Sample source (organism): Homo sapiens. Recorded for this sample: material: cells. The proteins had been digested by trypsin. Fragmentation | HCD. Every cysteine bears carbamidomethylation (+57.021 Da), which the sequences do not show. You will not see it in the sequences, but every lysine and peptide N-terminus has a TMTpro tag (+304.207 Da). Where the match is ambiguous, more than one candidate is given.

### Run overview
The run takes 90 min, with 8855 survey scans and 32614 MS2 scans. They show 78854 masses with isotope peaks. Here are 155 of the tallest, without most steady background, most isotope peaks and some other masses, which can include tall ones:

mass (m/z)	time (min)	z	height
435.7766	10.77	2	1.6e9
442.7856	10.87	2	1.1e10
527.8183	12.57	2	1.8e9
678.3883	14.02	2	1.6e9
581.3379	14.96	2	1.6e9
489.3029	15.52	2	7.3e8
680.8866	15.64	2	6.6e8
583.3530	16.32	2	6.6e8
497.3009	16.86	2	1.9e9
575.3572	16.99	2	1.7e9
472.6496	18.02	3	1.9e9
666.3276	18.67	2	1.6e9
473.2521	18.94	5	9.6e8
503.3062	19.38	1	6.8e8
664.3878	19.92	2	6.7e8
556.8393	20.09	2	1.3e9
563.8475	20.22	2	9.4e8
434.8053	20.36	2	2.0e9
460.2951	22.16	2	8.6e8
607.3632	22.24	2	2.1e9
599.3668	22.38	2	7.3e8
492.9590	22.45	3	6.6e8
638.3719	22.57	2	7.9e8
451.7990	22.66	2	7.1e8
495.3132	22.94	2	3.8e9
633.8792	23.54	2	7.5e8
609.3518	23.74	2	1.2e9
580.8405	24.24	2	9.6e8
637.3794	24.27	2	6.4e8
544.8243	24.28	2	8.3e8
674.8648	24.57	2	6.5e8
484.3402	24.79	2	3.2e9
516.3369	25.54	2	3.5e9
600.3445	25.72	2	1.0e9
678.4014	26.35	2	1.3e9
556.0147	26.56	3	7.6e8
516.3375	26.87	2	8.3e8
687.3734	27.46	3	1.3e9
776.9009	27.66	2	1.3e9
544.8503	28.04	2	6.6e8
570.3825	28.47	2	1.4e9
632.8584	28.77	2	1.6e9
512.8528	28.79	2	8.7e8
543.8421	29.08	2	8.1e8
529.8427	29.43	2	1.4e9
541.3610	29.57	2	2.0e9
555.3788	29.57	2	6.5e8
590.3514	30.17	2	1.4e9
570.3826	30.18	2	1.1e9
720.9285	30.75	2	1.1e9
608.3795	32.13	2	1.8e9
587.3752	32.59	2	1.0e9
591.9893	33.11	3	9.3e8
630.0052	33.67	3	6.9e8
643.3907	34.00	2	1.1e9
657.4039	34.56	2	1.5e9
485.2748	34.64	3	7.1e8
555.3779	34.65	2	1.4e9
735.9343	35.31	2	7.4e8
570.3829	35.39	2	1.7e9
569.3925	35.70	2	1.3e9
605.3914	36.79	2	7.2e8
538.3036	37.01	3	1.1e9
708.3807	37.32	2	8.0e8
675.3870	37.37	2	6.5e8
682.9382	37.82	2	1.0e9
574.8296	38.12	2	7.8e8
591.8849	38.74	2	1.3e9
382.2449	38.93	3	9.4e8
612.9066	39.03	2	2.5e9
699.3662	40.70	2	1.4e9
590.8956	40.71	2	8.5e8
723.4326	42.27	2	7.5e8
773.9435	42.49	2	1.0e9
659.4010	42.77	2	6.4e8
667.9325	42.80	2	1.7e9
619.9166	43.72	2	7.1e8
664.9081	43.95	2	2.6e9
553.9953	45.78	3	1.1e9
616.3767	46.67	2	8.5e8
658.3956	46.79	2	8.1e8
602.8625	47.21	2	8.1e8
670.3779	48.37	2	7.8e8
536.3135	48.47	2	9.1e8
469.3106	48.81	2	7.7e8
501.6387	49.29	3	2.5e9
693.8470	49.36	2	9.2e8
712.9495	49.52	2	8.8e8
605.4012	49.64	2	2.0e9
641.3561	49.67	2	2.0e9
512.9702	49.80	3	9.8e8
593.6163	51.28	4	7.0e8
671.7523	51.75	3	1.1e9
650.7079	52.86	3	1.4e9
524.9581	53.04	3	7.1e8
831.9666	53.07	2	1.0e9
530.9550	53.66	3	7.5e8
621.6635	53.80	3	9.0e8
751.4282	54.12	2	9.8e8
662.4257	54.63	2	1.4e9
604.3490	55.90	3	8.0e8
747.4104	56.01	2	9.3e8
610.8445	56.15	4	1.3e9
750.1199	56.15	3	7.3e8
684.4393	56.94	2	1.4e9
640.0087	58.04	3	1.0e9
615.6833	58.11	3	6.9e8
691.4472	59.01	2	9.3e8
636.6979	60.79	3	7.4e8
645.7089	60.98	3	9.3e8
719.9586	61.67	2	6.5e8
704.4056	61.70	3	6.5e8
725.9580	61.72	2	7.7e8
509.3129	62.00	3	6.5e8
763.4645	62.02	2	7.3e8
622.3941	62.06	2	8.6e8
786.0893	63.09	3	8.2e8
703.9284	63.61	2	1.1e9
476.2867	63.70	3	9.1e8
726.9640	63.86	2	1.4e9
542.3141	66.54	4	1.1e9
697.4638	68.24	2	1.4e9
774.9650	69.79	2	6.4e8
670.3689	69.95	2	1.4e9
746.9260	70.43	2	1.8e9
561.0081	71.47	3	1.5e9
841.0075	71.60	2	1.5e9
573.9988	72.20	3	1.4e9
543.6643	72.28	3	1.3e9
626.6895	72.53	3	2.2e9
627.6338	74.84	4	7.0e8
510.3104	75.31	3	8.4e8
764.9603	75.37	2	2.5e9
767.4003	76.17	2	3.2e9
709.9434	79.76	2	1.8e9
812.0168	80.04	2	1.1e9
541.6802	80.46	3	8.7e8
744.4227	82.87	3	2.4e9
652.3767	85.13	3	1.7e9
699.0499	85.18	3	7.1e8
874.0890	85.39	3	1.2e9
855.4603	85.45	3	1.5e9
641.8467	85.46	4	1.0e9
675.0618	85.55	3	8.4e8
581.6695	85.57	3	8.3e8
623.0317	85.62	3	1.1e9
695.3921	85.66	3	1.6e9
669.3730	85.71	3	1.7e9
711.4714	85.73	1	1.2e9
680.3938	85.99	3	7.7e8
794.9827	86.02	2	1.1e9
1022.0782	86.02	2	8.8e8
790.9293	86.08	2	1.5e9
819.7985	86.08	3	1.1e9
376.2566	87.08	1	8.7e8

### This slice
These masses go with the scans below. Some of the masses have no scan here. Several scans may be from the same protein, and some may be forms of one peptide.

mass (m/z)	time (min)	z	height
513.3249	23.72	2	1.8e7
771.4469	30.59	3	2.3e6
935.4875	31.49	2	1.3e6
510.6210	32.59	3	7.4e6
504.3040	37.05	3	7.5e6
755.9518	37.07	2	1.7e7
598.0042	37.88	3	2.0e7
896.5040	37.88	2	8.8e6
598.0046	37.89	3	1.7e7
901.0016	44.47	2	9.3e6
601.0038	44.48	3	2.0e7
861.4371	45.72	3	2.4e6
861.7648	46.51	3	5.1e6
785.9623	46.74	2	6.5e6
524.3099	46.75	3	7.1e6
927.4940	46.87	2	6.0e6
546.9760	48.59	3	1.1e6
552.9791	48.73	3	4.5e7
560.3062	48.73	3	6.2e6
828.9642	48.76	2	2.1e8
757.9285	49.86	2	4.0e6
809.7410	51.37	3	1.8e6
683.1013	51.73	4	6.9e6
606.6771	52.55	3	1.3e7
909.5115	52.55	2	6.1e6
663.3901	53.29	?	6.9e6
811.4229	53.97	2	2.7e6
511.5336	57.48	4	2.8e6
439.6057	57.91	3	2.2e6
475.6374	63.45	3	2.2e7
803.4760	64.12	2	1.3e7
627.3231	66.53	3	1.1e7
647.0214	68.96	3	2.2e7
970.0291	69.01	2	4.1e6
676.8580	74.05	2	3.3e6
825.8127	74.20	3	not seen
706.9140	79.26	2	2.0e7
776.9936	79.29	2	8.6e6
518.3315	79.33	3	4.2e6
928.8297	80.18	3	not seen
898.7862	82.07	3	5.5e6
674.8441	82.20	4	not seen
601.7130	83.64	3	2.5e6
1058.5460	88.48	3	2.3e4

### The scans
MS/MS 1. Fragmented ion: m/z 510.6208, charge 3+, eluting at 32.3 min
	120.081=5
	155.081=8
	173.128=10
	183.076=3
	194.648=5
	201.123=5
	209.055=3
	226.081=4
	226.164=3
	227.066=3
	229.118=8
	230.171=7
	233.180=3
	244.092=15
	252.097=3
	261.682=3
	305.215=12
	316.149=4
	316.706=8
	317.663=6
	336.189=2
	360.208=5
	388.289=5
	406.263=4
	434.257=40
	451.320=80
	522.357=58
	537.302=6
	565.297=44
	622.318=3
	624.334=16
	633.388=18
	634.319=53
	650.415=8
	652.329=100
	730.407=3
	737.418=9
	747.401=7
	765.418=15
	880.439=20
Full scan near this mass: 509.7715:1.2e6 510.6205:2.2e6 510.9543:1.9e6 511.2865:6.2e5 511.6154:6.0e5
Proposed peptide: EMSIDQAK - almost certain, 99%
Source protein: Solute carrier family 12 member 2 (SLC12A2, P55011)
Peaks accounted for:
652.329 → b3
451.320 → y1
522.357 → y2
634.319 → b3-H2O
565.297 → b2
434.257 → b1
880.439 → b5
633.388 → y3-NH3
624.334 → a3
765.418 → b4
244.092 → internal DQ
305.215 → whole tag
173.128 → internal SI-CO
737.418 → a4
650.415 → y3
229.118 → internal ID
747.401 → b4-H2O
537.302 → a2
201.123 → internal SI
406.263 → a1
316.149 → internal SID
261.682 → y2++
226.164 → y1++

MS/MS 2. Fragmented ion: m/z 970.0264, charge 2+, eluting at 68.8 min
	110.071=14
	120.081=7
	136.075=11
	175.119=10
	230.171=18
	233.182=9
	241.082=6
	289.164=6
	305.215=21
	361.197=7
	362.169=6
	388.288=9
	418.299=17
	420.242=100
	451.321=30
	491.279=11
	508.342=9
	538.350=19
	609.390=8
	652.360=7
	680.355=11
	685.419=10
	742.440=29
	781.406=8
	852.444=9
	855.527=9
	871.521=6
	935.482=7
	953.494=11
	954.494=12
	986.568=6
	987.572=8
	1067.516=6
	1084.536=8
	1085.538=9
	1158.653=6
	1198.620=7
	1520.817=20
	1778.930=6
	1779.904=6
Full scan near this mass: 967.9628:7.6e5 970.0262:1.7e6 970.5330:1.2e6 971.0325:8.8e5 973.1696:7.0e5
Proposed peptide: DPYTATMIGFSK - almost certain, 99%
Source protein: TBC1 domain family member 15 (TBC1D15, Q8TC07)
Peaks accounted for:
420.242 → b1
451.321 → y1
742.440 → y4
305.215 → whole tag
538.350 → y2
954.494 → b6 isotope
136.075 → imm. Y
953.494 → b6
680.355 → b3
685.419 → y3
855.527 → y5
852.444 → b5
1085.538 → b7 isotope
1084.536 → b7
781.406 → b4
987.572 → y6 isotope
652.360 → a3
935.482 → b6-H2O
120.081 → imm. F
986.568 → y6
1158.653 → y8
362.169 → internal PYT

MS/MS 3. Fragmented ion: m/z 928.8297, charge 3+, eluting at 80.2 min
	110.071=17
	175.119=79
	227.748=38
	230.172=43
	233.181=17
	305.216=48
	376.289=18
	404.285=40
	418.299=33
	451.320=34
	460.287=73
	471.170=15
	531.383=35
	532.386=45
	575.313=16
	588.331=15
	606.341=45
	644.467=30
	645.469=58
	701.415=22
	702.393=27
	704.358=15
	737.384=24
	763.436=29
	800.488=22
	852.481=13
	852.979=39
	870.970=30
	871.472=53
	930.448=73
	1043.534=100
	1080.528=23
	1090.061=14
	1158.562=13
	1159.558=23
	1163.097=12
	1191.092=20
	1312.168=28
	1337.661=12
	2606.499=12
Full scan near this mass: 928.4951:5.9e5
Proposed peptide: VSDMVEDKLDLPEEDITAR selected as M+1 - almost certain, 99%
Source protein: Neurobeachin-like protein 1 (NBEAL1, Q6ZS30)
Peaks accounted for:
1043.534 → y9
175.119 → y1
460.287 → y4
930.448 → y8
871.472 → b10++ isotope
305.216 → whole tag
606.341 → b3
404.285 → b1
852.979 → y12++ isotope
870.970 → b10++
737.384 → b4
1080.528 → b7
1159.558 → y10 isotope
376.289 → a1
575.313 → y5
588.331 → b3-H2O
704.358 → y6
471.170 → internal PEED
852.481 → y12++
1158.562 → y10

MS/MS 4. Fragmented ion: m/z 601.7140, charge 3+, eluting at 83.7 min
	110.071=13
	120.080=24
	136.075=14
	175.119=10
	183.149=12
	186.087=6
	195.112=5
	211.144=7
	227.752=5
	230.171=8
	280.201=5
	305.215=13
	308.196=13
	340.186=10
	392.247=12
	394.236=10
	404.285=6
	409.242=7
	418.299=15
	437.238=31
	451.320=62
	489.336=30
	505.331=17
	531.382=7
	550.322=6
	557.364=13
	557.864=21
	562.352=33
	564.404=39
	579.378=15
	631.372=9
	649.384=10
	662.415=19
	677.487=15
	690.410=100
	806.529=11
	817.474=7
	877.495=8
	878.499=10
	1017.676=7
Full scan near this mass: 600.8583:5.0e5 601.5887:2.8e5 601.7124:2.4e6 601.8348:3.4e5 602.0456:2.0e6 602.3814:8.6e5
Proposed peptide: SLGQPPLELLK - almost certain, 99%
Source protein: Neurobeachin-like protein 1 (NBEAL1, Q6ZS30)
Peaks accounted for:
690.410 → b4
451.320 → y1
564.404 → y2
562.352 → b3
437.238 → internal PPLE
662.415 → a4
505.331 → b2
677.487 → y3
308.196 → internal PPL
305.215 → whole tag
557.364 → y7++
183.149 → internal PL-CO
392.247 → b1
806.529 → y4
340.186 → internal PLE
211.144 → internal PL
186.087 → internal GQ
550.322 → internal PPLEL
195.112 → internal PP

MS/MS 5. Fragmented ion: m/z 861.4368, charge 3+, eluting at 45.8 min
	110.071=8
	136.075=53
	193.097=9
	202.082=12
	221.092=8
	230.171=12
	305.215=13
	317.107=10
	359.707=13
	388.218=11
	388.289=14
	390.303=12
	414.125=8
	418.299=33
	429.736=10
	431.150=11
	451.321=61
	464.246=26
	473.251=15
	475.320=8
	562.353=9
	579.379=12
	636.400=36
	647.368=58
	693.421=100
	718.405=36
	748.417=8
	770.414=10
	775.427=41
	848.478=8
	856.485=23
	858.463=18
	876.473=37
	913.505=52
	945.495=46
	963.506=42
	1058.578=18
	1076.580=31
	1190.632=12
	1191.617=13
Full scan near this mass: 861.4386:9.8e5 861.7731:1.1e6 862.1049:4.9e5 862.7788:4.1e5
Proposed peptide: IGGDAGTSLNSNDYGYGGQK - almost certain, 99%
Source protein: Far upstream element-binding protein 1 (FUBP1, Q96AE4)
Peaks accounted for:
693.421 → y4
451.321 → y1
647.368 → b4
136.075 → imm. Y
913.505 → y6
945.495 → b8-H2O
963.506 → b8
775.427 → b6
876.473 → b7
718.405 → b5
636.400 → y3
418.299 → b1
1076.580 → b9
856.485 → y5
1058.578 → b9-H2O
858.463 → b7-H2O
305.215 → whole tag
390.303 → a1
579.379 → y2
202.082 → internal NS
1190.632 → b10
431.150 → internal NSND
317.107 → internal SND
562.353 → y2-NH3
193.097 → internal YG-CO
221.092 → internal YG
475.320 → b2
848.478 → a7

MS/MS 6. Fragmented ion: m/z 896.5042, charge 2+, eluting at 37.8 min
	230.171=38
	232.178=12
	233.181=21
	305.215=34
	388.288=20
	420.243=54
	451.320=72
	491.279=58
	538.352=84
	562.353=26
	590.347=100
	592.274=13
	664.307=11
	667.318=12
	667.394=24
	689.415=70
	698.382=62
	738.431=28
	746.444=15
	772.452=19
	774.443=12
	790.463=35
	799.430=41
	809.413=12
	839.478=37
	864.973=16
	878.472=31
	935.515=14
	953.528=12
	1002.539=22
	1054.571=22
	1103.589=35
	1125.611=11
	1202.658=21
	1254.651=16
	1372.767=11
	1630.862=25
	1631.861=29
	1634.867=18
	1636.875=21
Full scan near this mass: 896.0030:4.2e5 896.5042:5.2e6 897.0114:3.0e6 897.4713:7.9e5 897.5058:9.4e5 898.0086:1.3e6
Proposed peptide: DAVVTYTAESK - almost certain, 99%
Source protein: Solute carrier family 12 member 2 (SLC12A2, P55011)
Peaks accounted for:
590.347 → b3
538.352 → y2
451.320 → y1
689.415 → b4
491.279 → b2
420.243 → b1
839.478 → y5
1103.589 → y7
790.463 → b5
305.215 → whole tag
738.431 → y4
562.353 → a3
667.394 → y3
1002.539 → y6
1054.571 → b7
1202.658 → y8
772.452 → b5-H2O
1254.651 → b9
935.515 → b6-H2O
953.528 → b6
1125.611 → b8
1372.767 → y10

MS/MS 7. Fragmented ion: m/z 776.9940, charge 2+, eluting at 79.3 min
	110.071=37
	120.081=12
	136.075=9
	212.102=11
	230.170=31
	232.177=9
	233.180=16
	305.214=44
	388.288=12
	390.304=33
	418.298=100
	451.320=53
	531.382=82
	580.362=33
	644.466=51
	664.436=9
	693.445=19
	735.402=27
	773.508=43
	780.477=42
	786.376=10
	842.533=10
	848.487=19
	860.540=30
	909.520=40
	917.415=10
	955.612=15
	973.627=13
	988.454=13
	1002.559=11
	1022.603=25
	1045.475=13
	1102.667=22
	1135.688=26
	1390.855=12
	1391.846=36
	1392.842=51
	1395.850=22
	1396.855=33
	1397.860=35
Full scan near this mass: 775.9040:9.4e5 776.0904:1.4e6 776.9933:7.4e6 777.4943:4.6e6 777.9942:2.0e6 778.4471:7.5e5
Proposed peptide: LLIESLEK - almost certain, 99%
Source protein: TBC1 domain family member 15 (TBC1D15, Q8TC07)
Peaks accounted for:
418.298 → b1
531.382 → b2
451.320 → y1
644.466 → b3
305.214 → whole tag
773.508 → b4
780.477 → y4
909.520 → y5
580.362 → y2
390.304 → a1
860.540 → b5
1135.688 → y7
1022.603 → y6
1102.667 → b7
693.445 → y3
955.612 → b6-H2O
973.627 → b6
842.533 → b5-H2O

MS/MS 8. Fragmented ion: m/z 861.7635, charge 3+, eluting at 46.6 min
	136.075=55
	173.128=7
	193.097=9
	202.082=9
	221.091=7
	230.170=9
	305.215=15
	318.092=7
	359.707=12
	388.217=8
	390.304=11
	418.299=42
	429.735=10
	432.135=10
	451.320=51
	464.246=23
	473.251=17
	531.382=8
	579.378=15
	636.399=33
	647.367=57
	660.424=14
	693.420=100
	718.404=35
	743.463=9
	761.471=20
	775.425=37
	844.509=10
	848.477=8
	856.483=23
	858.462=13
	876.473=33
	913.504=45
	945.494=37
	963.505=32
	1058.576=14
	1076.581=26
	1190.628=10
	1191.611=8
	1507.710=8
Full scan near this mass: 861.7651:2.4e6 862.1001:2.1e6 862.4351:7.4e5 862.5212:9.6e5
Relative to scan 5, the neutral mass is about 0.98 Da heavier. The peaks in common include scan 5's b9, b10, y1, y2, y3, y4, y5 and y6.
Proposed peptide: IGGDAGTSLNSN(deam)DYGYGGQK - highly likely, 85%; or IGGDAGTSLN(deam)SNDYGYGGQK - less likely, 10%
Source protein: Far upstream element-binding protein 1 (FUBP1, Q96AE4)
Peaks accounted for (top candidate):
693.420 → y4
647.367 → b4
136.075 → imm. Y
451.320 → y1
913.504 → y6
418.299 → b1
945.494 → b8-H2O
775.425 → b6
718.404 → b5
636.399 → y3
876.473 → b7
963.505 → b8
1076.581 → b9
856.483 → y5
305.215 → whole tag
579.378 → y2
1058.576 → b9-H2O
858.462 → b7-H2O
390.304 → a1
1190.628 → b10
432.135 → internal NSN(deam)D
193.097 → internal YG-CO
202.082 → internal NS
848.477 → a7
1507.710 → b13
221.091 → internal YG
318.092 → internal SN(deam)D

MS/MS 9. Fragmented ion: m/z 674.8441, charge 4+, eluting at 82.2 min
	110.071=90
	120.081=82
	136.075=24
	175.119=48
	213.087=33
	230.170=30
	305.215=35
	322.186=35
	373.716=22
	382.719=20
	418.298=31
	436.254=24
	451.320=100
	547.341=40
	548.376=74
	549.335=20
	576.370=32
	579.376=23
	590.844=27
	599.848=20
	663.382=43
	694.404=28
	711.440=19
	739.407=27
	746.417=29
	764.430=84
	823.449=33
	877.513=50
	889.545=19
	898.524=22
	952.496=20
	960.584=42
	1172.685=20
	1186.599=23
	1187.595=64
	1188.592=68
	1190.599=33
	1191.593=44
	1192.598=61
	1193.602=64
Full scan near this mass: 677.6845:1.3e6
Proposed peptide: LEFEETEEPDFTALCQK selected as M+2 - almost certain, 99%
Source protein: Retinoblastoma-associated protein (RB1, P06400)
Peaks accounted for:
451.320 → y1
120.081 → imm. F
547.341 → b2
305.215 → whole tag
823.449 → b4
418.298 → b1
694.404 → b3
739.407 → y3
579.376 → y2
952.496 → b5

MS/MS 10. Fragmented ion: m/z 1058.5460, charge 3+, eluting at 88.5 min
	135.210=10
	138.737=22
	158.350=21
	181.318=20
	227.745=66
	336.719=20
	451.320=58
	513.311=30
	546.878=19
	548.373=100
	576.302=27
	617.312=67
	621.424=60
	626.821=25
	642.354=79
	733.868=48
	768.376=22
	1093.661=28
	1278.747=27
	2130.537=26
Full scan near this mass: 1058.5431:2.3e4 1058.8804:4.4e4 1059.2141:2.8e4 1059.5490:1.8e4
Proposed peptide: no reliable match

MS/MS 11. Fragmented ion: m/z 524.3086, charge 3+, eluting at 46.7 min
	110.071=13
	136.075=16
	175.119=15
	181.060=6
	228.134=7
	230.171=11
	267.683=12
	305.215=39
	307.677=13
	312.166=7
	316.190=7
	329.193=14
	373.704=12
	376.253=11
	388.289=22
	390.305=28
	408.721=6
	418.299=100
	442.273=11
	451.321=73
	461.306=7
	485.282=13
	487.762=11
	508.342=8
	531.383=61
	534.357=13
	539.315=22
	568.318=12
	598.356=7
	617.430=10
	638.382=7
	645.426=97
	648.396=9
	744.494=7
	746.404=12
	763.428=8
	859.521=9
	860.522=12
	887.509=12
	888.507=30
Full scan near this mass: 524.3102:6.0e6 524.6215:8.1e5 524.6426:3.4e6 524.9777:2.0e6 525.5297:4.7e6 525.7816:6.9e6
Proposed peptide: ILNVDNM(ox)K - almost certain, 99%
Source protein: TBC1 domain family member 15 (TBC1D15, Q8TC07)
Peaks accounted for:
418.299 → b1
645.426 → b3
451.321 → y1
531.383 → b2
305.215 → whole tag
390.305 → a1
534.357 → y2-CH4SO
617.430 → a3
648.396 → y3-CH4SO
859.521 → b5
763.428 → y4-CH4SO
598.356 → y2
228.134 → internal LN
744.494 → b4

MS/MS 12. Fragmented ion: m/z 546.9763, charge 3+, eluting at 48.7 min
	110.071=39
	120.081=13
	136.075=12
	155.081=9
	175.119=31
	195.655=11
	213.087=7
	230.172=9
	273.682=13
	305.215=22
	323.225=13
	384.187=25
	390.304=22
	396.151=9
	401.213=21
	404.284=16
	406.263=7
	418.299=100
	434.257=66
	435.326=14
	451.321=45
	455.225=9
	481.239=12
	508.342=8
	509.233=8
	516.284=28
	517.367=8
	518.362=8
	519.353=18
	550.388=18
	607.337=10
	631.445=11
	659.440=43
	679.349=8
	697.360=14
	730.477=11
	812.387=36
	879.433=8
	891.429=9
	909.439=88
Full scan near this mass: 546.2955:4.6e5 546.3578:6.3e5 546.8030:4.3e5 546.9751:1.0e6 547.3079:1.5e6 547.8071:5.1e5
Proposed peptide: IQIAPDS(-h2o)GGLPER - highly likely, 85%; or other - less likely, 15%
Source protein: Far upstream element-binding protein 1 (FUBP1, Q96AE4)
Peaks accounted for:
418.299 → b1
909.439 → y9
659.440 → b3
812.387 → y8
175.119 → y1
384.187 → y3-NH3
305.215 → whole tag
390.304 → a1
401.213 → y3
697.360 → y7
631.445 → a3
730.477 → b4
455.225 → y9++
891.429 → y9-H2O
396.151 → internal PDS(-h2o)GG
679.349 → y7-H2O
518.362 → a2
509.233 → internal PDS(-h2o)GGL
213.087 → internal PD

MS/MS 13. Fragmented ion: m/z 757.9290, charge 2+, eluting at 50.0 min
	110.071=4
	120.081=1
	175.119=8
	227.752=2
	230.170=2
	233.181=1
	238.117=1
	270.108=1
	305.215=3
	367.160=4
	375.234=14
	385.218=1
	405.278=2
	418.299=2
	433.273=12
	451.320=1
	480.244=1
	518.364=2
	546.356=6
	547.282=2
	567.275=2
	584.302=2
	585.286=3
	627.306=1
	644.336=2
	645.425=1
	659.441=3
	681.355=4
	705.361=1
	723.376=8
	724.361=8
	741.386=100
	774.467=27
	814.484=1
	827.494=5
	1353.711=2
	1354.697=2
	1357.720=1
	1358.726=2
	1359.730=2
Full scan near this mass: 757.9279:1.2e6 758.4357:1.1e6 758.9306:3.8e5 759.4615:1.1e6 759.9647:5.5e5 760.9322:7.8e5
Proposed peptide: QLLDPPGDLSR - almost certain, 99%
Source protein: Up-regulator of cell proliferation (URGCP, Q8TCY9)
Peaks accounted for:
741.386 → y7
774.467 → b4
375.234 → y3
433.273 → b1
723.376 → y7-H2O
175.119 → y1
724.361 → y7-NH3
546.356 → b2
367.160 → internal DPPG
659.441 → b3
305.215 → whole tag
644.336 → y6
405.278 → a1
547.282 → y5
567.275 → internal PPGDLS
518.364 → a2
270.108 → internal PGD
627.306 → y6-NH3
480.244 → internal PPGDL

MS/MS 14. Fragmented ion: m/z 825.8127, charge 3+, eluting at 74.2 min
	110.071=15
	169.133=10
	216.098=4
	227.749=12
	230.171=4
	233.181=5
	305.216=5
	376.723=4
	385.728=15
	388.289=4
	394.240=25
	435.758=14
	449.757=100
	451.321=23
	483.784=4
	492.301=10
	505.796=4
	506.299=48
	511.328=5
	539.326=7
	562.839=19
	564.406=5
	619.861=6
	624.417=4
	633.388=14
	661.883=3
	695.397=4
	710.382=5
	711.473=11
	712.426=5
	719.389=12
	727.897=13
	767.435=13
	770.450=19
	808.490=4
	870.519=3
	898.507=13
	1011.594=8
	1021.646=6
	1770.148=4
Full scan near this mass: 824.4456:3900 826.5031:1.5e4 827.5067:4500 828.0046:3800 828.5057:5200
Proposed peptide: NLTHQIINTDPVINFK - almost certain, 99%
Source protein: Neurobeachin-like protein 1 (NBEAL1, Q6ZS30)
Peaks accounted for:
449.757 → b5++
506.299 → b6++
451.321 → y1
770.450 → b4
562.839 → b7++
385.728 → b4++
110.071 → imm. H
633.388 → b3
727.897 → b10++
898.507 → b5
719.389 → b10-NH3++
1011.594 → b6
619.861 → b8++
1021.646 → y6
305.216 → whole tag
712.426 → y3
511.328 → y6++
808.490 → y4-NH3
376.723 → b4-H2O++
216.098 → internal NT
695.397 → y3-NH3
661.883 → b9-NH3++

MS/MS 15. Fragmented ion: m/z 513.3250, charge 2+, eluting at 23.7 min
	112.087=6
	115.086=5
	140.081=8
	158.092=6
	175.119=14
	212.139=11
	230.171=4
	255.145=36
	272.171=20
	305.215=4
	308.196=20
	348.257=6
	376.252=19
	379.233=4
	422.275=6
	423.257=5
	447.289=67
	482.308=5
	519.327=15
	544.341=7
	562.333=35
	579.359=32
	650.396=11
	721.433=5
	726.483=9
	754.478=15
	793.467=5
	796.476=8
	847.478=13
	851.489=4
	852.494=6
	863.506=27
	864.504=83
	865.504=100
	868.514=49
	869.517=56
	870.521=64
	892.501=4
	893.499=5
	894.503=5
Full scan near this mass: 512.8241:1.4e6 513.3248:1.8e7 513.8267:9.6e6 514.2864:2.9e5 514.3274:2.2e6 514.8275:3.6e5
Proposed peptide: AAPPLPR - almost certain, 99%
Source protein: Probable ATP-dependent RNA helicase DHX37 (DHX37, Q8IY37) (or a close relative)
Peaks accounted for:
447.289 → b2
255.145 → y2-NH3
562.333 → y5-NH3
579.359 → y5
308.196 → internal PPL
272.171 → y2
376.252 → b1
754.478 → b5
175.119 → y1
650.396 → y6
726.483 → a5
544.341 → b3
348.257 → a1
112.087 → imm. R-NH3
158.092 → y1-NH3
482.308 → y4
305.215 → whole tag
379.233 → internal APPL

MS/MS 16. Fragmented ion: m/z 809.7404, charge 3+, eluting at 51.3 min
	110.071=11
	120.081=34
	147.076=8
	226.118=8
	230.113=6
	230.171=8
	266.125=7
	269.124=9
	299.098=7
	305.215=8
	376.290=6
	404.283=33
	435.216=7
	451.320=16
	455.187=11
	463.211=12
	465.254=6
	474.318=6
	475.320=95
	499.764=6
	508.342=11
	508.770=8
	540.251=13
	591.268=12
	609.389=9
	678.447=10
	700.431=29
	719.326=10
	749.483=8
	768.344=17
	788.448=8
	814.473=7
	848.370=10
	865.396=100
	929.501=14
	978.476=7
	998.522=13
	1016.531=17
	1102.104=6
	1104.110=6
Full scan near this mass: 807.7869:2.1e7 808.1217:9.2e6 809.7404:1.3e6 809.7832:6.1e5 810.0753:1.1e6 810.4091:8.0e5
Proposed peptide: VAPQNDSFGTQLPPMHQQQ - almost certain, 99%
Source protein: Far upstream element-binding protein 1 (FUBP1, Q96AE4)
Peaks accounted for:
865.396 → y7
475.320 → b2
120.081 → imm. F
404.283 → b1
700.431 → b4
1016.531 → b7
768.344 → y6
929.501 → b6
540.251 → y4
998.522 → b7-H2O
463.211 → internal PPMH
591.268 → internal PPMHQ
110.071 → imm. H
455.187 → internal PQND
719.326 → internal PPMHQQ
848.370 → y7-NH3
226.118 → internal PQ
147.076 → y1
305.215 → whole tag
814.473 → b5
266.125 → internal HQ
978.476 → y8
376.290 → a1
230.113 → internal TQ

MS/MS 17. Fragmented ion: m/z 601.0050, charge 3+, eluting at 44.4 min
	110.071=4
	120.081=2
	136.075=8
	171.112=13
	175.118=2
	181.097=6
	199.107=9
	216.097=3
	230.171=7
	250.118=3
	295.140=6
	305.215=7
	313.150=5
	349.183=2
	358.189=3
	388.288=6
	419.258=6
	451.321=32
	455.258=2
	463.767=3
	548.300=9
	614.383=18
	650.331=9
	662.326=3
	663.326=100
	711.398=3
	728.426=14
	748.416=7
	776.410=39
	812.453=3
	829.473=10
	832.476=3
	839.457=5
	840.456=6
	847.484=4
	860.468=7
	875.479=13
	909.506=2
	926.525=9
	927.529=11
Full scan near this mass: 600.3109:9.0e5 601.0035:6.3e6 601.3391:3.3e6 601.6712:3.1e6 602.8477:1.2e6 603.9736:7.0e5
Proposed peptide: NEDIVPTNYK - almost certain, 99%
Source protein: Peroxisomal membrane protein PMP34 (SLC25A17, O43808)
Peaks accounted for:
663.326 → b3
776.410 → b4
451.321 → y1
614.383 → y2
728.426 → y3
171.112 → internal PT-CO
875.479 → b5
829.473 → y4
548.300 → b2
199.107 → internal PT
926.525 → y5
136.075 → imm. Y
305.215 → whole tag
748.416 → a4
295.140 → internal PTN-H2O
419.258 → b1
181.097 → internal PT-H2O
313.150 → internal PTN
847.484 → a5
463.767 → y5++
711.398 → y3-NH3
812.453 → y4-NH3
216.097 → internal TN
909.506 → y5-NH3
455.258 → y5-NH3++

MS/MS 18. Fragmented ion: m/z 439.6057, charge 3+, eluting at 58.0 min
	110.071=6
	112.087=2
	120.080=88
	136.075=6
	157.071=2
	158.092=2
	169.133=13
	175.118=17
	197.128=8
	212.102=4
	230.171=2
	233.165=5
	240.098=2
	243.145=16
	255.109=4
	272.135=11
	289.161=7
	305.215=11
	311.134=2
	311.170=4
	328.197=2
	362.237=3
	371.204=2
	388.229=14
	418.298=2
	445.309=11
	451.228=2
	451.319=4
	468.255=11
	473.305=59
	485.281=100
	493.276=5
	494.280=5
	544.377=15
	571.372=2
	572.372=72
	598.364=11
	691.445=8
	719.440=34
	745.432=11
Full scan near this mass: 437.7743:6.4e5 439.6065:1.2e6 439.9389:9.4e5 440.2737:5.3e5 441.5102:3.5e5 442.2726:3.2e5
Proposed peptide: PAVFIPVNR - almost certain, 99%
Source protein: Probable ATP-dependent RNA helicase DHX37 (DHX37, Q8IY37)
Peaks accounted for:
485.281 → y4
120.080 → imm. F
572.372 → b3
473.305 → b2
719.440 → b4
175.118 → y1
243.145 → y4++
544.377 → a3
388.229 → y3
169.133 → internal PV-CO
272.135 → y2-NH3
305.215 → whole tag
598.364 → y5
445.309 → a2
745.432 → y6
468.255 → y4-NH3
691.445 → a4
197.128 → internal PV
289.161 → y2
311.170 → internal PVN
371.204 → y3-NH3
112.087 → imm. R-NH3
158.092 → y1-NH3

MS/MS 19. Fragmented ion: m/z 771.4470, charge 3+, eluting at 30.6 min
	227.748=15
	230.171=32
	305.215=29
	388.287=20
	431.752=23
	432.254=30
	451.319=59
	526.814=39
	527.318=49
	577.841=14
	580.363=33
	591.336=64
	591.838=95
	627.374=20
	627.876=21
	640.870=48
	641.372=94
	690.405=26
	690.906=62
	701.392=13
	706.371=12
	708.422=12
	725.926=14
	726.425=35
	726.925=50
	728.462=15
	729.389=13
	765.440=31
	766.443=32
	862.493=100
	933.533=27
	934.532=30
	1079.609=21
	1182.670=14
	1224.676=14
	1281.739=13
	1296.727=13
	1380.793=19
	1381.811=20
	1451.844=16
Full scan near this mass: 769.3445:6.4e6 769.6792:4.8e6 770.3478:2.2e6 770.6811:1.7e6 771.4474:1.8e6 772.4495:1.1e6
Proposed peptide: EKADEVVAPGQEK - almost certain, 99%
Source protein: Probable ATP-dependent RNA helicase DHX37 (DHX37, Q8IY37)
Peaks accounted for:
862.493 → y5
591.336 → b5++
451.319 → y1
527.318 → b4++ isotope
640.870 → b6++
526.814 → b4++
580.363 → y2
765.440 → y4
934.532 → y6 isotope
305.215 → whole tag
933.533 → y6
690.405 → b7++
431.752 → y5++
725.926 → b8++
708.422 → y3

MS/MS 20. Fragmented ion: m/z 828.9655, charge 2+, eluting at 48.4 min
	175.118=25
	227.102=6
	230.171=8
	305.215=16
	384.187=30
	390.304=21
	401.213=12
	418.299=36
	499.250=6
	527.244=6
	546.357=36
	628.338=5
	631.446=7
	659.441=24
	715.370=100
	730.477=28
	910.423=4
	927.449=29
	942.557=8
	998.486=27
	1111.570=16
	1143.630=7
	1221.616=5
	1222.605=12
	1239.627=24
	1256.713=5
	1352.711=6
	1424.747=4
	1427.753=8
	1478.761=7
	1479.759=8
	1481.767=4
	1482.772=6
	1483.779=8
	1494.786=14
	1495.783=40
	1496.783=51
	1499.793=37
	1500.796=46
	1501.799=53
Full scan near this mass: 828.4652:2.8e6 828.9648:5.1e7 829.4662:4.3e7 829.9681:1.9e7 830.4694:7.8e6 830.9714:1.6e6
Compared with scan 12, this peptide measures about 18.01 Da heavier. Shared peaks include that scan's b1, b3, b4, y1 and y3. Shifted by that mass: scan 12's y7 to 715.370, y9 to 927.449.
Proposed peptide: IQIAPDSGGLPER - almost certain, 99%
Source protein: Far upstream element-binding protein 1 (FUBP1, Q96AE4)
Peaks accounted for:
715.370 → y7
418.299 → b1
546.357 → b2
384.187 → y3-NH3
927.449 → y9
730.477 → b4
998.486 → y10
175.118 → y1
1239.627 → y12
659.441 → b3
390.304 → a1
1111.570 → y11
305.215 → whole tag
401.213 → y3
1222.605 → y12-NH3
942.557 → b6
1143.630 → b9
631.446 → a3
227.102 → internal PE
527.244 → internal PDSGGL
628.338 → y6
1221.616 → y12-H2O
1256.713 → b10
910.423 → y9-NH3

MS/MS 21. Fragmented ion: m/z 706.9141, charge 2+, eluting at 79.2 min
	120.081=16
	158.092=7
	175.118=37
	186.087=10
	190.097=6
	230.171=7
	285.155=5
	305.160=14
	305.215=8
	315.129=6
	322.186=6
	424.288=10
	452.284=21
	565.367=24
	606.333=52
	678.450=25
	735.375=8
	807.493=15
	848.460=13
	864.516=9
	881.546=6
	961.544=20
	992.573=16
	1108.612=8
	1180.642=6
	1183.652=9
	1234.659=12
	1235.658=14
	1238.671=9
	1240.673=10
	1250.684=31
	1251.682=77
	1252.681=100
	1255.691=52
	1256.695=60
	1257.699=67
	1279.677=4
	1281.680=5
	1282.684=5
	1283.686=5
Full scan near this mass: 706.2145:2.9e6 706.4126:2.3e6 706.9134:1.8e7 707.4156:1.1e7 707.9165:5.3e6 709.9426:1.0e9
Proposed peptide: FLLEGQVFR - almost certain, 99%
Source protein: Probable ATP-dependent RNA helicase DHX37 (DHX37, Q8IY37)
Peaks accounted for:
606.333 → y5
175.118 → y1
678.450 → b3
565.367 → b2
452.284 → b1
961.544 → y8
992.573 → b6
120.081 → imm. F
807.493 → b4
305.160 → y2-NH3
848.460 → y7
424.288 → a1
864.516 → b5
305.215 → whole tag
735.375 → y6
158.092 → y1-NH3
322.186 → y2
315.129 → internal EGQ
285.155 → internal GQV

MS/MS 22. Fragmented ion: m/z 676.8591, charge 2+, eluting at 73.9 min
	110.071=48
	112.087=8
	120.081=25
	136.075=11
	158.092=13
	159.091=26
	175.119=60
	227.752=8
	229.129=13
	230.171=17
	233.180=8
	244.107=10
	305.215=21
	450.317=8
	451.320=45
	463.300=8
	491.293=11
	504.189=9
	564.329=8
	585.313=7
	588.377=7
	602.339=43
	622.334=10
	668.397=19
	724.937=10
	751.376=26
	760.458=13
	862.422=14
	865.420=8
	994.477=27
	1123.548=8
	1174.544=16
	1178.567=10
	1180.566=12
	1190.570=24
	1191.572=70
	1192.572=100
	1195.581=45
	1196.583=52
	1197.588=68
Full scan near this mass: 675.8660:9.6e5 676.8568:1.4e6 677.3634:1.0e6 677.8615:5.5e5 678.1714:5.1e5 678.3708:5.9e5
Proposed peptide: WMEWGLAR - almost certain, 99%
Source protein: Up-regulator of cell proliferation (URGCP, Q8TCY9)
Peaks accounted for:
175.119 → y1
602.339 → y5
994.477 → b5
159.091 → imm. W
751.376 → b3
305.215 → whole tag
862.422 → y7
158.092 → y1-NH3
229.129 → y2-NH3
491.293 → b1
622.334 → b2
504.189 → internal MEWG
463.300 → a1
112.087 → imm. R-NH3
585.313 → y5-NH3

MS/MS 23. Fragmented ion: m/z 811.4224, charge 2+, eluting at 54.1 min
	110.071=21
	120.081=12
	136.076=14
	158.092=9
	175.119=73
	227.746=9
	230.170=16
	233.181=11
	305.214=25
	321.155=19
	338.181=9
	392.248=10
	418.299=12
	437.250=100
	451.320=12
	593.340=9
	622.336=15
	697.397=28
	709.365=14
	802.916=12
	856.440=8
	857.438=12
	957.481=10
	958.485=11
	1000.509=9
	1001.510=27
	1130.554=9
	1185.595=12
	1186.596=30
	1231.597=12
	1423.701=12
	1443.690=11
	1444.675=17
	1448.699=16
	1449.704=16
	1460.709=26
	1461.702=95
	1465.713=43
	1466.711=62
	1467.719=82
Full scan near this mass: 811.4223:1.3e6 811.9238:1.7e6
Proposed peptide: STESFTLDVYR - almost certain, 99%
Source protein: UDP-N-acetylglucosamine transferase subunit ALG13 (ALG13, Q9NP73)
Peaks accounted for:
437.250 → y3
175.119 → y1
305.214 → whole tag
321.155 → y2-NH3
622.336 → b3
136.076 → imm. Y
709.365 → b4
1185.595 → b8
802.916 → parent-NH3++
120.081 → imm. F
958.485 → b6 isotope
392.248 → b1
957.481 → b6
1000.509 → y8
158.092 → y1-NH3
338.181 → y2
856.440 → b5

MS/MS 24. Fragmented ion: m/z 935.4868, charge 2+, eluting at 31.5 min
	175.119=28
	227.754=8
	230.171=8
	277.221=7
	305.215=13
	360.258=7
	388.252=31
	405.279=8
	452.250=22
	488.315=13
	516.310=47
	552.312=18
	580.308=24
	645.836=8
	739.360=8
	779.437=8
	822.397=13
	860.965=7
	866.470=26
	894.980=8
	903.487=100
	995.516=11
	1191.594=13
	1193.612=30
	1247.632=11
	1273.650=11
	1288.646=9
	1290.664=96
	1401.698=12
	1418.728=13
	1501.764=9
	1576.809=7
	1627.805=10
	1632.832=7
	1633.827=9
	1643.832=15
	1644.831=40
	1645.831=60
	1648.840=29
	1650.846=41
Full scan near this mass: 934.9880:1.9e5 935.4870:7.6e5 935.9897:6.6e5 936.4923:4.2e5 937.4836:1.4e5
Proposed peptide: M(ox)QPPTESQVTYLR - almost certain, 99%
Source protein: Probable ATP-dependent RNA helicase DHX37 (DHX37, Q8IY37)
Peaks accounted for:
903.487 → parent-CH4SO++
1290.664 → y11
516.310 → b2-CH4SO
1193.612 → y10
175.119 → y1
866.470 → y7
580.308 → b2
452.250 → b1
552.312 → y4
305.215 → whole tag
1418.728 → y12
1401.698 → b10-H2O
1273.650 → y11-NH3
995.516 → y8
645.836 → y11++
779.437 → y6

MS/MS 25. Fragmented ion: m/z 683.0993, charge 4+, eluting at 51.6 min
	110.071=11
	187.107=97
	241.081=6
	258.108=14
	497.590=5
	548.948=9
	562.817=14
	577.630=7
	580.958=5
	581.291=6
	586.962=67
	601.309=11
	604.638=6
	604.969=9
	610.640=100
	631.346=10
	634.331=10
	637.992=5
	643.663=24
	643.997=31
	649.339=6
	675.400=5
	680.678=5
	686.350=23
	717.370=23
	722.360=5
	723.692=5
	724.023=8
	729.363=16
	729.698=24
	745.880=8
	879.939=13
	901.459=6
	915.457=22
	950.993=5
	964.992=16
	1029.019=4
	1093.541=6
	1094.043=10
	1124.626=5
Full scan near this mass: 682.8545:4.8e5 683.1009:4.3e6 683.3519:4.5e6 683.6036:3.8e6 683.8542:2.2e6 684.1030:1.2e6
Proposed peptide: GRPAPGFHHGDGPGNAVQEIMIPA - highly likely, 90%
Source protein: Far upstream element-binding protein 1 (FUBP1, Q96AE4)
Peaks accounted for:
610.640 → b16+++
187.107 → y2
586.962 → b15+++
643.997 → b17+++ isotope
729.698 → b19+++ isotope
643.663 → b17+++
686.350 → b18+++
717.370 → b11++
915.457 → b16++
964.992 → b17++
729.363 → b19+++
258.108 → internal QE
562.817 → b8++
879.939 → b15++
110.071 → imm. H
631.346 → b9++
1094.043 → b19++ isotope
548.948 → b14+++
745.880 → b12++
1093.541 → b19++
497.590 → b12+++
1124.626 → b8
1029.019 → b18++

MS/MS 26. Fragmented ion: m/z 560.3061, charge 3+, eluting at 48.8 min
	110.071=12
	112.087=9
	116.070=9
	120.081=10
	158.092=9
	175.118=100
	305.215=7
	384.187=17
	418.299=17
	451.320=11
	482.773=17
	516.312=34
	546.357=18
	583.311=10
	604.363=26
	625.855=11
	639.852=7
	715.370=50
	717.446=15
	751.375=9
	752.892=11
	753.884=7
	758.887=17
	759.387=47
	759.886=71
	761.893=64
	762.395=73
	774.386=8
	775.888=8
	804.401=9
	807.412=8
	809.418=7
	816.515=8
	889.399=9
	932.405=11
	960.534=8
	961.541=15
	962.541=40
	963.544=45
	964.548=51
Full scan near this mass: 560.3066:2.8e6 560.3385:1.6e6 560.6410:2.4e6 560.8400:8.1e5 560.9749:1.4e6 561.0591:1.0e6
Proposed peptide: IQIAPDSGGLPER with a sodium ion in place of a proton (+21.982 Da) (unlocalised) - about even, 40%; or other - about even, 60%
Source protein: Far upstream element-binding protein 1 (FUBP1, Q96AE4), if the peptide is right
Peaks accounted for:
175.118 → y1
964.548 → b6
715.370 → y7
546.357 → b2
418.299 → b1
384.187 → y3-NH3
932.405 → y9-NH3
112.087 → imm. R-NH3
158.092 → y1-NH3
305.215 → whole tag

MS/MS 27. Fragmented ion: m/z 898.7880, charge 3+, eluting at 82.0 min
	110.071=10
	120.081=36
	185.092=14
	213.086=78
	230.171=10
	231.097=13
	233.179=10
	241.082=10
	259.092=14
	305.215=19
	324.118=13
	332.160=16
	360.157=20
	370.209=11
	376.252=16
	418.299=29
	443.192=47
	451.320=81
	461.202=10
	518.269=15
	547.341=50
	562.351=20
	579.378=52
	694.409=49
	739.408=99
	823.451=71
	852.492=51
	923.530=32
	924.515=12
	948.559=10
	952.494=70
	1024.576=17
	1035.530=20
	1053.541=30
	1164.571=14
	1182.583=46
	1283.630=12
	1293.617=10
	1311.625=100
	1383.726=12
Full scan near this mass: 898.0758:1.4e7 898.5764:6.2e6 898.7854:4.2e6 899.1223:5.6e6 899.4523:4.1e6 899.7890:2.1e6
Proposed peptide: LEFEETEEPDFTALCQK - almost certain, 99%
Source protein: Retinoblastoma-associated protein (RB1, P06400)
Peaks accounted for:
1311.625 → b8
739.408 → y3
451.320 → y1
213.086 → internal PD
823.451 → b4
952.494 → b5
579.378 → y2
852.492 → y4
547.341 → b2
694.409 → b3
1182.583 → b7
120.081 → imm. F
923.530 → y5
1053.541 → b6
418.299 → b1
562.351 → y2-NH3
1035.530 → b6-H2O
360.157 → internal PDF
305.215 → whole tag
1024.576 → y6
185.092 → internal PD-CO
1164.571 → b7-H2O
259.092 → internal EE
231.097 → internal ET
1283.630 → a8
1383.726 → y9
370.209 → y3++
461.202 → internal PDFT
1293.617 → b8-H2O
241.082 → internal EE-H2O

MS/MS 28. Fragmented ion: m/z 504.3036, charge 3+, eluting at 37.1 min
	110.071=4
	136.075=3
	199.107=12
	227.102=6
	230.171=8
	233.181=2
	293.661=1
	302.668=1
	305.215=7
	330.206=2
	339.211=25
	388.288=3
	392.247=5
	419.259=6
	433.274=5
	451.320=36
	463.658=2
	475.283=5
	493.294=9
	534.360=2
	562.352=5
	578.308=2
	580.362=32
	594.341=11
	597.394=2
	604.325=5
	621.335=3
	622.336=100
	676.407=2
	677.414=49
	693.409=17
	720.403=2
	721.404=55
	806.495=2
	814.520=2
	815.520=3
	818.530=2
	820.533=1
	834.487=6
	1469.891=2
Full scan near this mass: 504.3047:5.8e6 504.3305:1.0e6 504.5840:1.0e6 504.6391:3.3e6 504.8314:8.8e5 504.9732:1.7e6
Proposed peptide: STEVLPEK - almost certain, 99%
Source protein: Utrophin (UTRN, P46939)
Peaks accounted for:
622.336 → b3
721.404 → b4
677.414 → y3
451.320 → y1
580.362 → y2
339.211 → y3++
693.409 → a4
199.107 → internal PE-CO
594.341 → a3
493.294 → b2
305.215 → whole tag
834.487 → b5
227.102 → internal PE
392.247 → b1
604.325 → b3-H2O
475.283 → b2-H2O
562.352 → y2-H2O
330.206 → y3-H2O++
806.495 → a5

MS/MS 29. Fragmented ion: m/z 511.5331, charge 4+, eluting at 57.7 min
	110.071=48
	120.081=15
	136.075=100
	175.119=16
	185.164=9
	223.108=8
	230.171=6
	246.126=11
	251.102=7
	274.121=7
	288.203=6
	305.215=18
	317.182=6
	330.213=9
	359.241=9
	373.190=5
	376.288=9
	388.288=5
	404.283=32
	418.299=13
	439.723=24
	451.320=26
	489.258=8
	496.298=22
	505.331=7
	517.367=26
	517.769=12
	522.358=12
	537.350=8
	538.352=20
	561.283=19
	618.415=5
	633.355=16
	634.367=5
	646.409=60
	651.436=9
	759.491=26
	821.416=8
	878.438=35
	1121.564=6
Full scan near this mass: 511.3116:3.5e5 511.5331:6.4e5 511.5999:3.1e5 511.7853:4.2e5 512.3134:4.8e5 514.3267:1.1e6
Proposed peptide: VLELYSGVGGMHHALR - almost certain, 99%
Source protein: tRNA (cytosine(38)-C(5))-methyltransferase (TRDMT1, O14717)
Peaks accounted for:
136.075 → imm. Y
646.409 → b3
110.071 → imm. H
878.438 → y8
404.283 → b1
759.491 → b4
517.367 → b2
439.723 → y8++
496.298 → y4
561.283 → y11++
305.215 → whole tag
633.355 → y5
175.119 → y1
517.769 → y10++
359.241 → y3
376.288 → a1
489.258 → y9++
821.416 → y7
223.108 → internal YS-CO
251.102 → internal YS
317.182 → y5++
1121.564 → y11
288.203 → y2
618.415 → a3

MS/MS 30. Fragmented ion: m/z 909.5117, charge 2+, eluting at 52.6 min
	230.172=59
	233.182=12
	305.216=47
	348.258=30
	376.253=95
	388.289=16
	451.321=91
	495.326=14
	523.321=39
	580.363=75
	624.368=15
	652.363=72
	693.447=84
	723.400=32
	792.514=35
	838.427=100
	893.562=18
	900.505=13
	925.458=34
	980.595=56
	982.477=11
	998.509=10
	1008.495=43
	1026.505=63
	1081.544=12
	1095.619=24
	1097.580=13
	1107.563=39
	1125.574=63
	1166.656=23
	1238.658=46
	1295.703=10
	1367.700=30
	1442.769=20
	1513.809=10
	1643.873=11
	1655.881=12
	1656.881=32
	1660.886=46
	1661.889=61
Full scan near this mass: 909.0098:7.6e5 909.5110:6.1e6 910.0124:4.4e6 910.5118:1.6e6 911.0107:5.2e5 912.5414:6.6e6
Proposed peptide: AFEADSTVIEK - almost certain, 99%
Source protein: Utrophin (UTRN, P46939)
Peaks accounted for:
838.427 → b5
376.253 → b1
451.321 → y1
693.447 → y3
580.363 → y2
652.363 → b3
1026.505 → b7
1125.574 → b8
980.595 → y6
305.216 → whole tag
1238.658 → b9
1008.495 → b7-H2O
523.321 → b2
1107.563 → b8-H2O
792.514 → y4
925.458 → b6
723.400 → b4
1367.700 → b10
348.258 → a1
1095.619 → y7
1166.656 → y8
1442.769 → y10
893.562 → y5
624.368 → a3
495.326 → a2
1097.580 → a8
900.505 → parent-H2O++
1295.703 → y9
998.509 → a7

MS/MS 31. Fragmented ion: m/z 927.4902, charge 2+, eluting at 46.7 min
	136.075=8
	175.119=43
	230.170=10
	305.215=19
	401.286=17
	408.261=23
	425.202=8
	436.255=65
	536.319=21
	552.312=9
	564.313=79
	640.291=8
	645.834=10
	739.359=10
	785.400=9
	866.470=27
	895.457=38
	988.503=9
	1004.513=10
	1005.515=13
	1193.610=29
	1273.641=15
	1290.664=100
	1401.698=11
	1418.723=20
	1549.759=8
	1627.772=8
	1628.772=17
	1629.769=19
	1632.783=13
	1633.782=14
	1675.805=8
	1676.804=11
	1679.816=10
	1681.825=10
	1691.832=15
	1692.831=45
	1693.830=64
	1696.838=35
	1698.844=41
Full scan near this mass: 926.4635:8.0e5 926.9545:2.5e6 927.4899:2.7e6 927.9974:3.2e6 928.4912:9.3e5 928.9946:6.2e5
Against scan 24, this peptide measures about 15.99 Da lighter. Recurring here: scan 24's y1, y4, y7, y10, y11, y11++ and y12. Moved by the same mass: that scan's b1 to 436.255, b2 to 564.313.
Proposed peptide: MQPPTESQVTYLR - almost certain, 99%
Source protein: Probable ATP-dependent RNA helicase DHX37 (DHX37, Q8IY37)
Peaks accounted for:
1290.664 → y11
564.313 → b2
436.255 → b1
175.119 → y1
1193.610 → y10
866.470 → y7
408.261 → a1
536.319 → a2
1418.723 → y12
305.215 → whole tag
1273.641 → y11-NH3
1401.698 → y12-NH3
645.834 → y11++
552.312 → y4
988.503 → b6
640.291 → internal PPTESQ
1549.759 → b11-NH3
136.075 → imm. Y
425.202 → internal PPTE

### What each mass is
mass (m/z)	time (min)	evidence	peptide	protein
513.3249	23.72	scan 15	AAPPLPR	DHX37 (or a close relative)
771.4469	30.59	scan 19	EKADEVVAPGQEK	DHX37
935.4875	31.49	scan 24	M(ox)QPPTESQVTYLR	DHX37
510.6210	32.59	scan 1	EMSIDQAK	SLC12A2
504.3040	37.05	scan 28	STEVLPEK	UTRN
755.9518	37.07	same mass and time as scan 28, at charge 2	STEVLPEK	UTRN
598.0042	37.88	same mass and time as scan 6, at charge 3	DAVVTYTAESK	SLC12A2
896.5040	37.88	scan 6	DAVVTYTAESK	SLC12A2
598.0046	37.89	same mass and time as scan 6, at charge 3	DAVVTYTAESK	SLC12A2
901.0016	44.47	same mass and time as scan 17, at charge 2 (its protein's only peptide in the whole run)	NEDIVPTNYK	SLC25A17 (rests on one peptide)
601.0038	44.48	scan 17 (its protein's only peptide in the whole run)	NEDIVPTNYK	SLC25A17 (rests on one peptide)
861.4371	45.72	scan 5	IGGDAGTSLNSNDYGYGGQK	FUBP1
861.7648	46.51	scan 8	IGGDAGTSLNSN(deam)DYGYGGQK (site uncertain)	FUBP1
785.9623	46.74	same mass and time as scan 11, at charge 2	ILNVDNM(ox)K	TBC1D15
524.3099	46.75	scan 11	ILNVDNM(ox)K	TBC1D15
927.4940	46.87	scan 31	MQPPTESQVTYLR	DHX37
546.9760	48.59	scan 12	IQIAPDS(-h2o)GGLPER	FUBP1
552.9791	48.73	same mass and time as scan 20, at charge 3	IQIAPDSGGLPER	FUBP1
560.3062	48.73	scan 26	IQIAPDSGGLPER with a sodium ion in place of a proton (+21.982 Da); the site is not settled (only a guess)	FUBP1, if the peptide is right
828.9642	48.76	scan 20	IQIAPDSGGLPER	FUBP1
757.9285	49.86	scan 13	QLLDPPGDLSR	URGCP
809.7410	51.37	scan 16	VAPQNDSFGTQLPPMHQQQ	FUBP1
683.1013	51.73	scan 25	GRPAPGFHHGDGPGNAVQEIMIPA	FUBP1
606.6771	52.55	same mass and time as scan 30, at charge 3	AFEADSTVIEK	UTRN
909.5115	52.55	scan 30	AFEADSTVIEK	UTRN
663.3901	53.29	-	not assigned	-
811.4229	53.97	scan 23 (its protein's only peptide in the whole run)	STESFTLDVYR	ALG13 (rests on one peptide)
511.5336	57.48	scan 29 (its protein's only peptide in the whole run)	VLELYSGVGGMHHALR	TRDMT1 (rests on one peptide)
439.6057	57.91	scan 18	PAVFIPVNR	DHX37
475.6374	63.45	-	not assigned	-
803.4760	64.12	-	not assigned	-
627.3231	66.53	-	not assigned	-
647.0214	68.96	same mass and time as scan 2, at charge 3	DPYTATMIGFSK	TBC1D15
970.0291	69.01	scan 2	DPYTATMIGFSK	TBC1D15
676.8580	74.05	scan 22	WMEWGLAR	URGCP
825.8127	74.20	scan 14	NLTHQIINTDPVINFK	NBEAL1
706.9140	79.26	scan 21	FLLEGQVFR	DHX37
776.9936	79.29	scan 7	LLIESLEK	TBC1D15
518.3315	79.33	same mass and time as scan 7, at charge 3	LLIESLEK	TBC1D15
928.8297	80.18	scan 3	VSDMVEDKLDLPEEDITAR selected as M+1	NBEAL1
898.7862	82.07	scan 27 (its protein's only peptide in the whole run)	LEFEETEEPDFTALCQK	RB1 (rests on one peptide)
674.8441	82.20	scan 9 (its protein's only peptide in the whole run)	LEFEETEEPDFTALCQK selected as M+2	RB1 (rests on one peptide)
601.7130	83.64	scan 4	SLGQPPLELLK	NBEAL1
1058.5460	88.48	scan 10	not assigned	-

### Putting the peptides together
- Scans 1 and 6: 2 peptides of Solute carrier family 12 member 2 (SLC12A2, P55011). These scans cover residues 270-280 and 834-841 of its 1212 residues.
- Scans 2, 7 and 11: 3 peptides of TBC1 domain family member 15 (TBC1D15, Q8TC07). These scans cover residues 172-179, 241-252 and 332-339 of its 691 residues.
- Scans 3, 4 and 14: 3 peptides of Neurobeachin-like protein 1 (NBEAL1, Q6ZS30). These scans cover residues 412-422, 1204-1219 and 1855-1873 of its 2694 residues.
- Scans 5, 8, 12, 16, 20 and 25: 4 peptides of Far upstream element-binding protein 1 (FUBP1, Q96AE4). These scans cover residues 45-64, 78-96, 134-146 and 171-194 of its 644 residues. Scan 26 may belong here too.
- Scans 13 and 22: 2 peptides of Up-regulator of cell proliferation (URGCP, Q8TCY9). These scans cover residues 569-576 and 837-847 of its 931 residues.
- Scans 15, 18, 19, 21, 24 and 31: 5 peptides of Probable ATP-dependent RNA helicase DHX37 (DHX37, Q8IY37). These scans cover residues 130-142, 222-228, 233-241, 914-926 and 1067-1075 of its 1157 residues. 1 of the peptides could also come from a close relative.
- Scans 28 and 30: 2 peptides of Utrophin (UTRN, P46939). These scans cover residues 1020-1030 and 1258-1265 of its 3433 residues.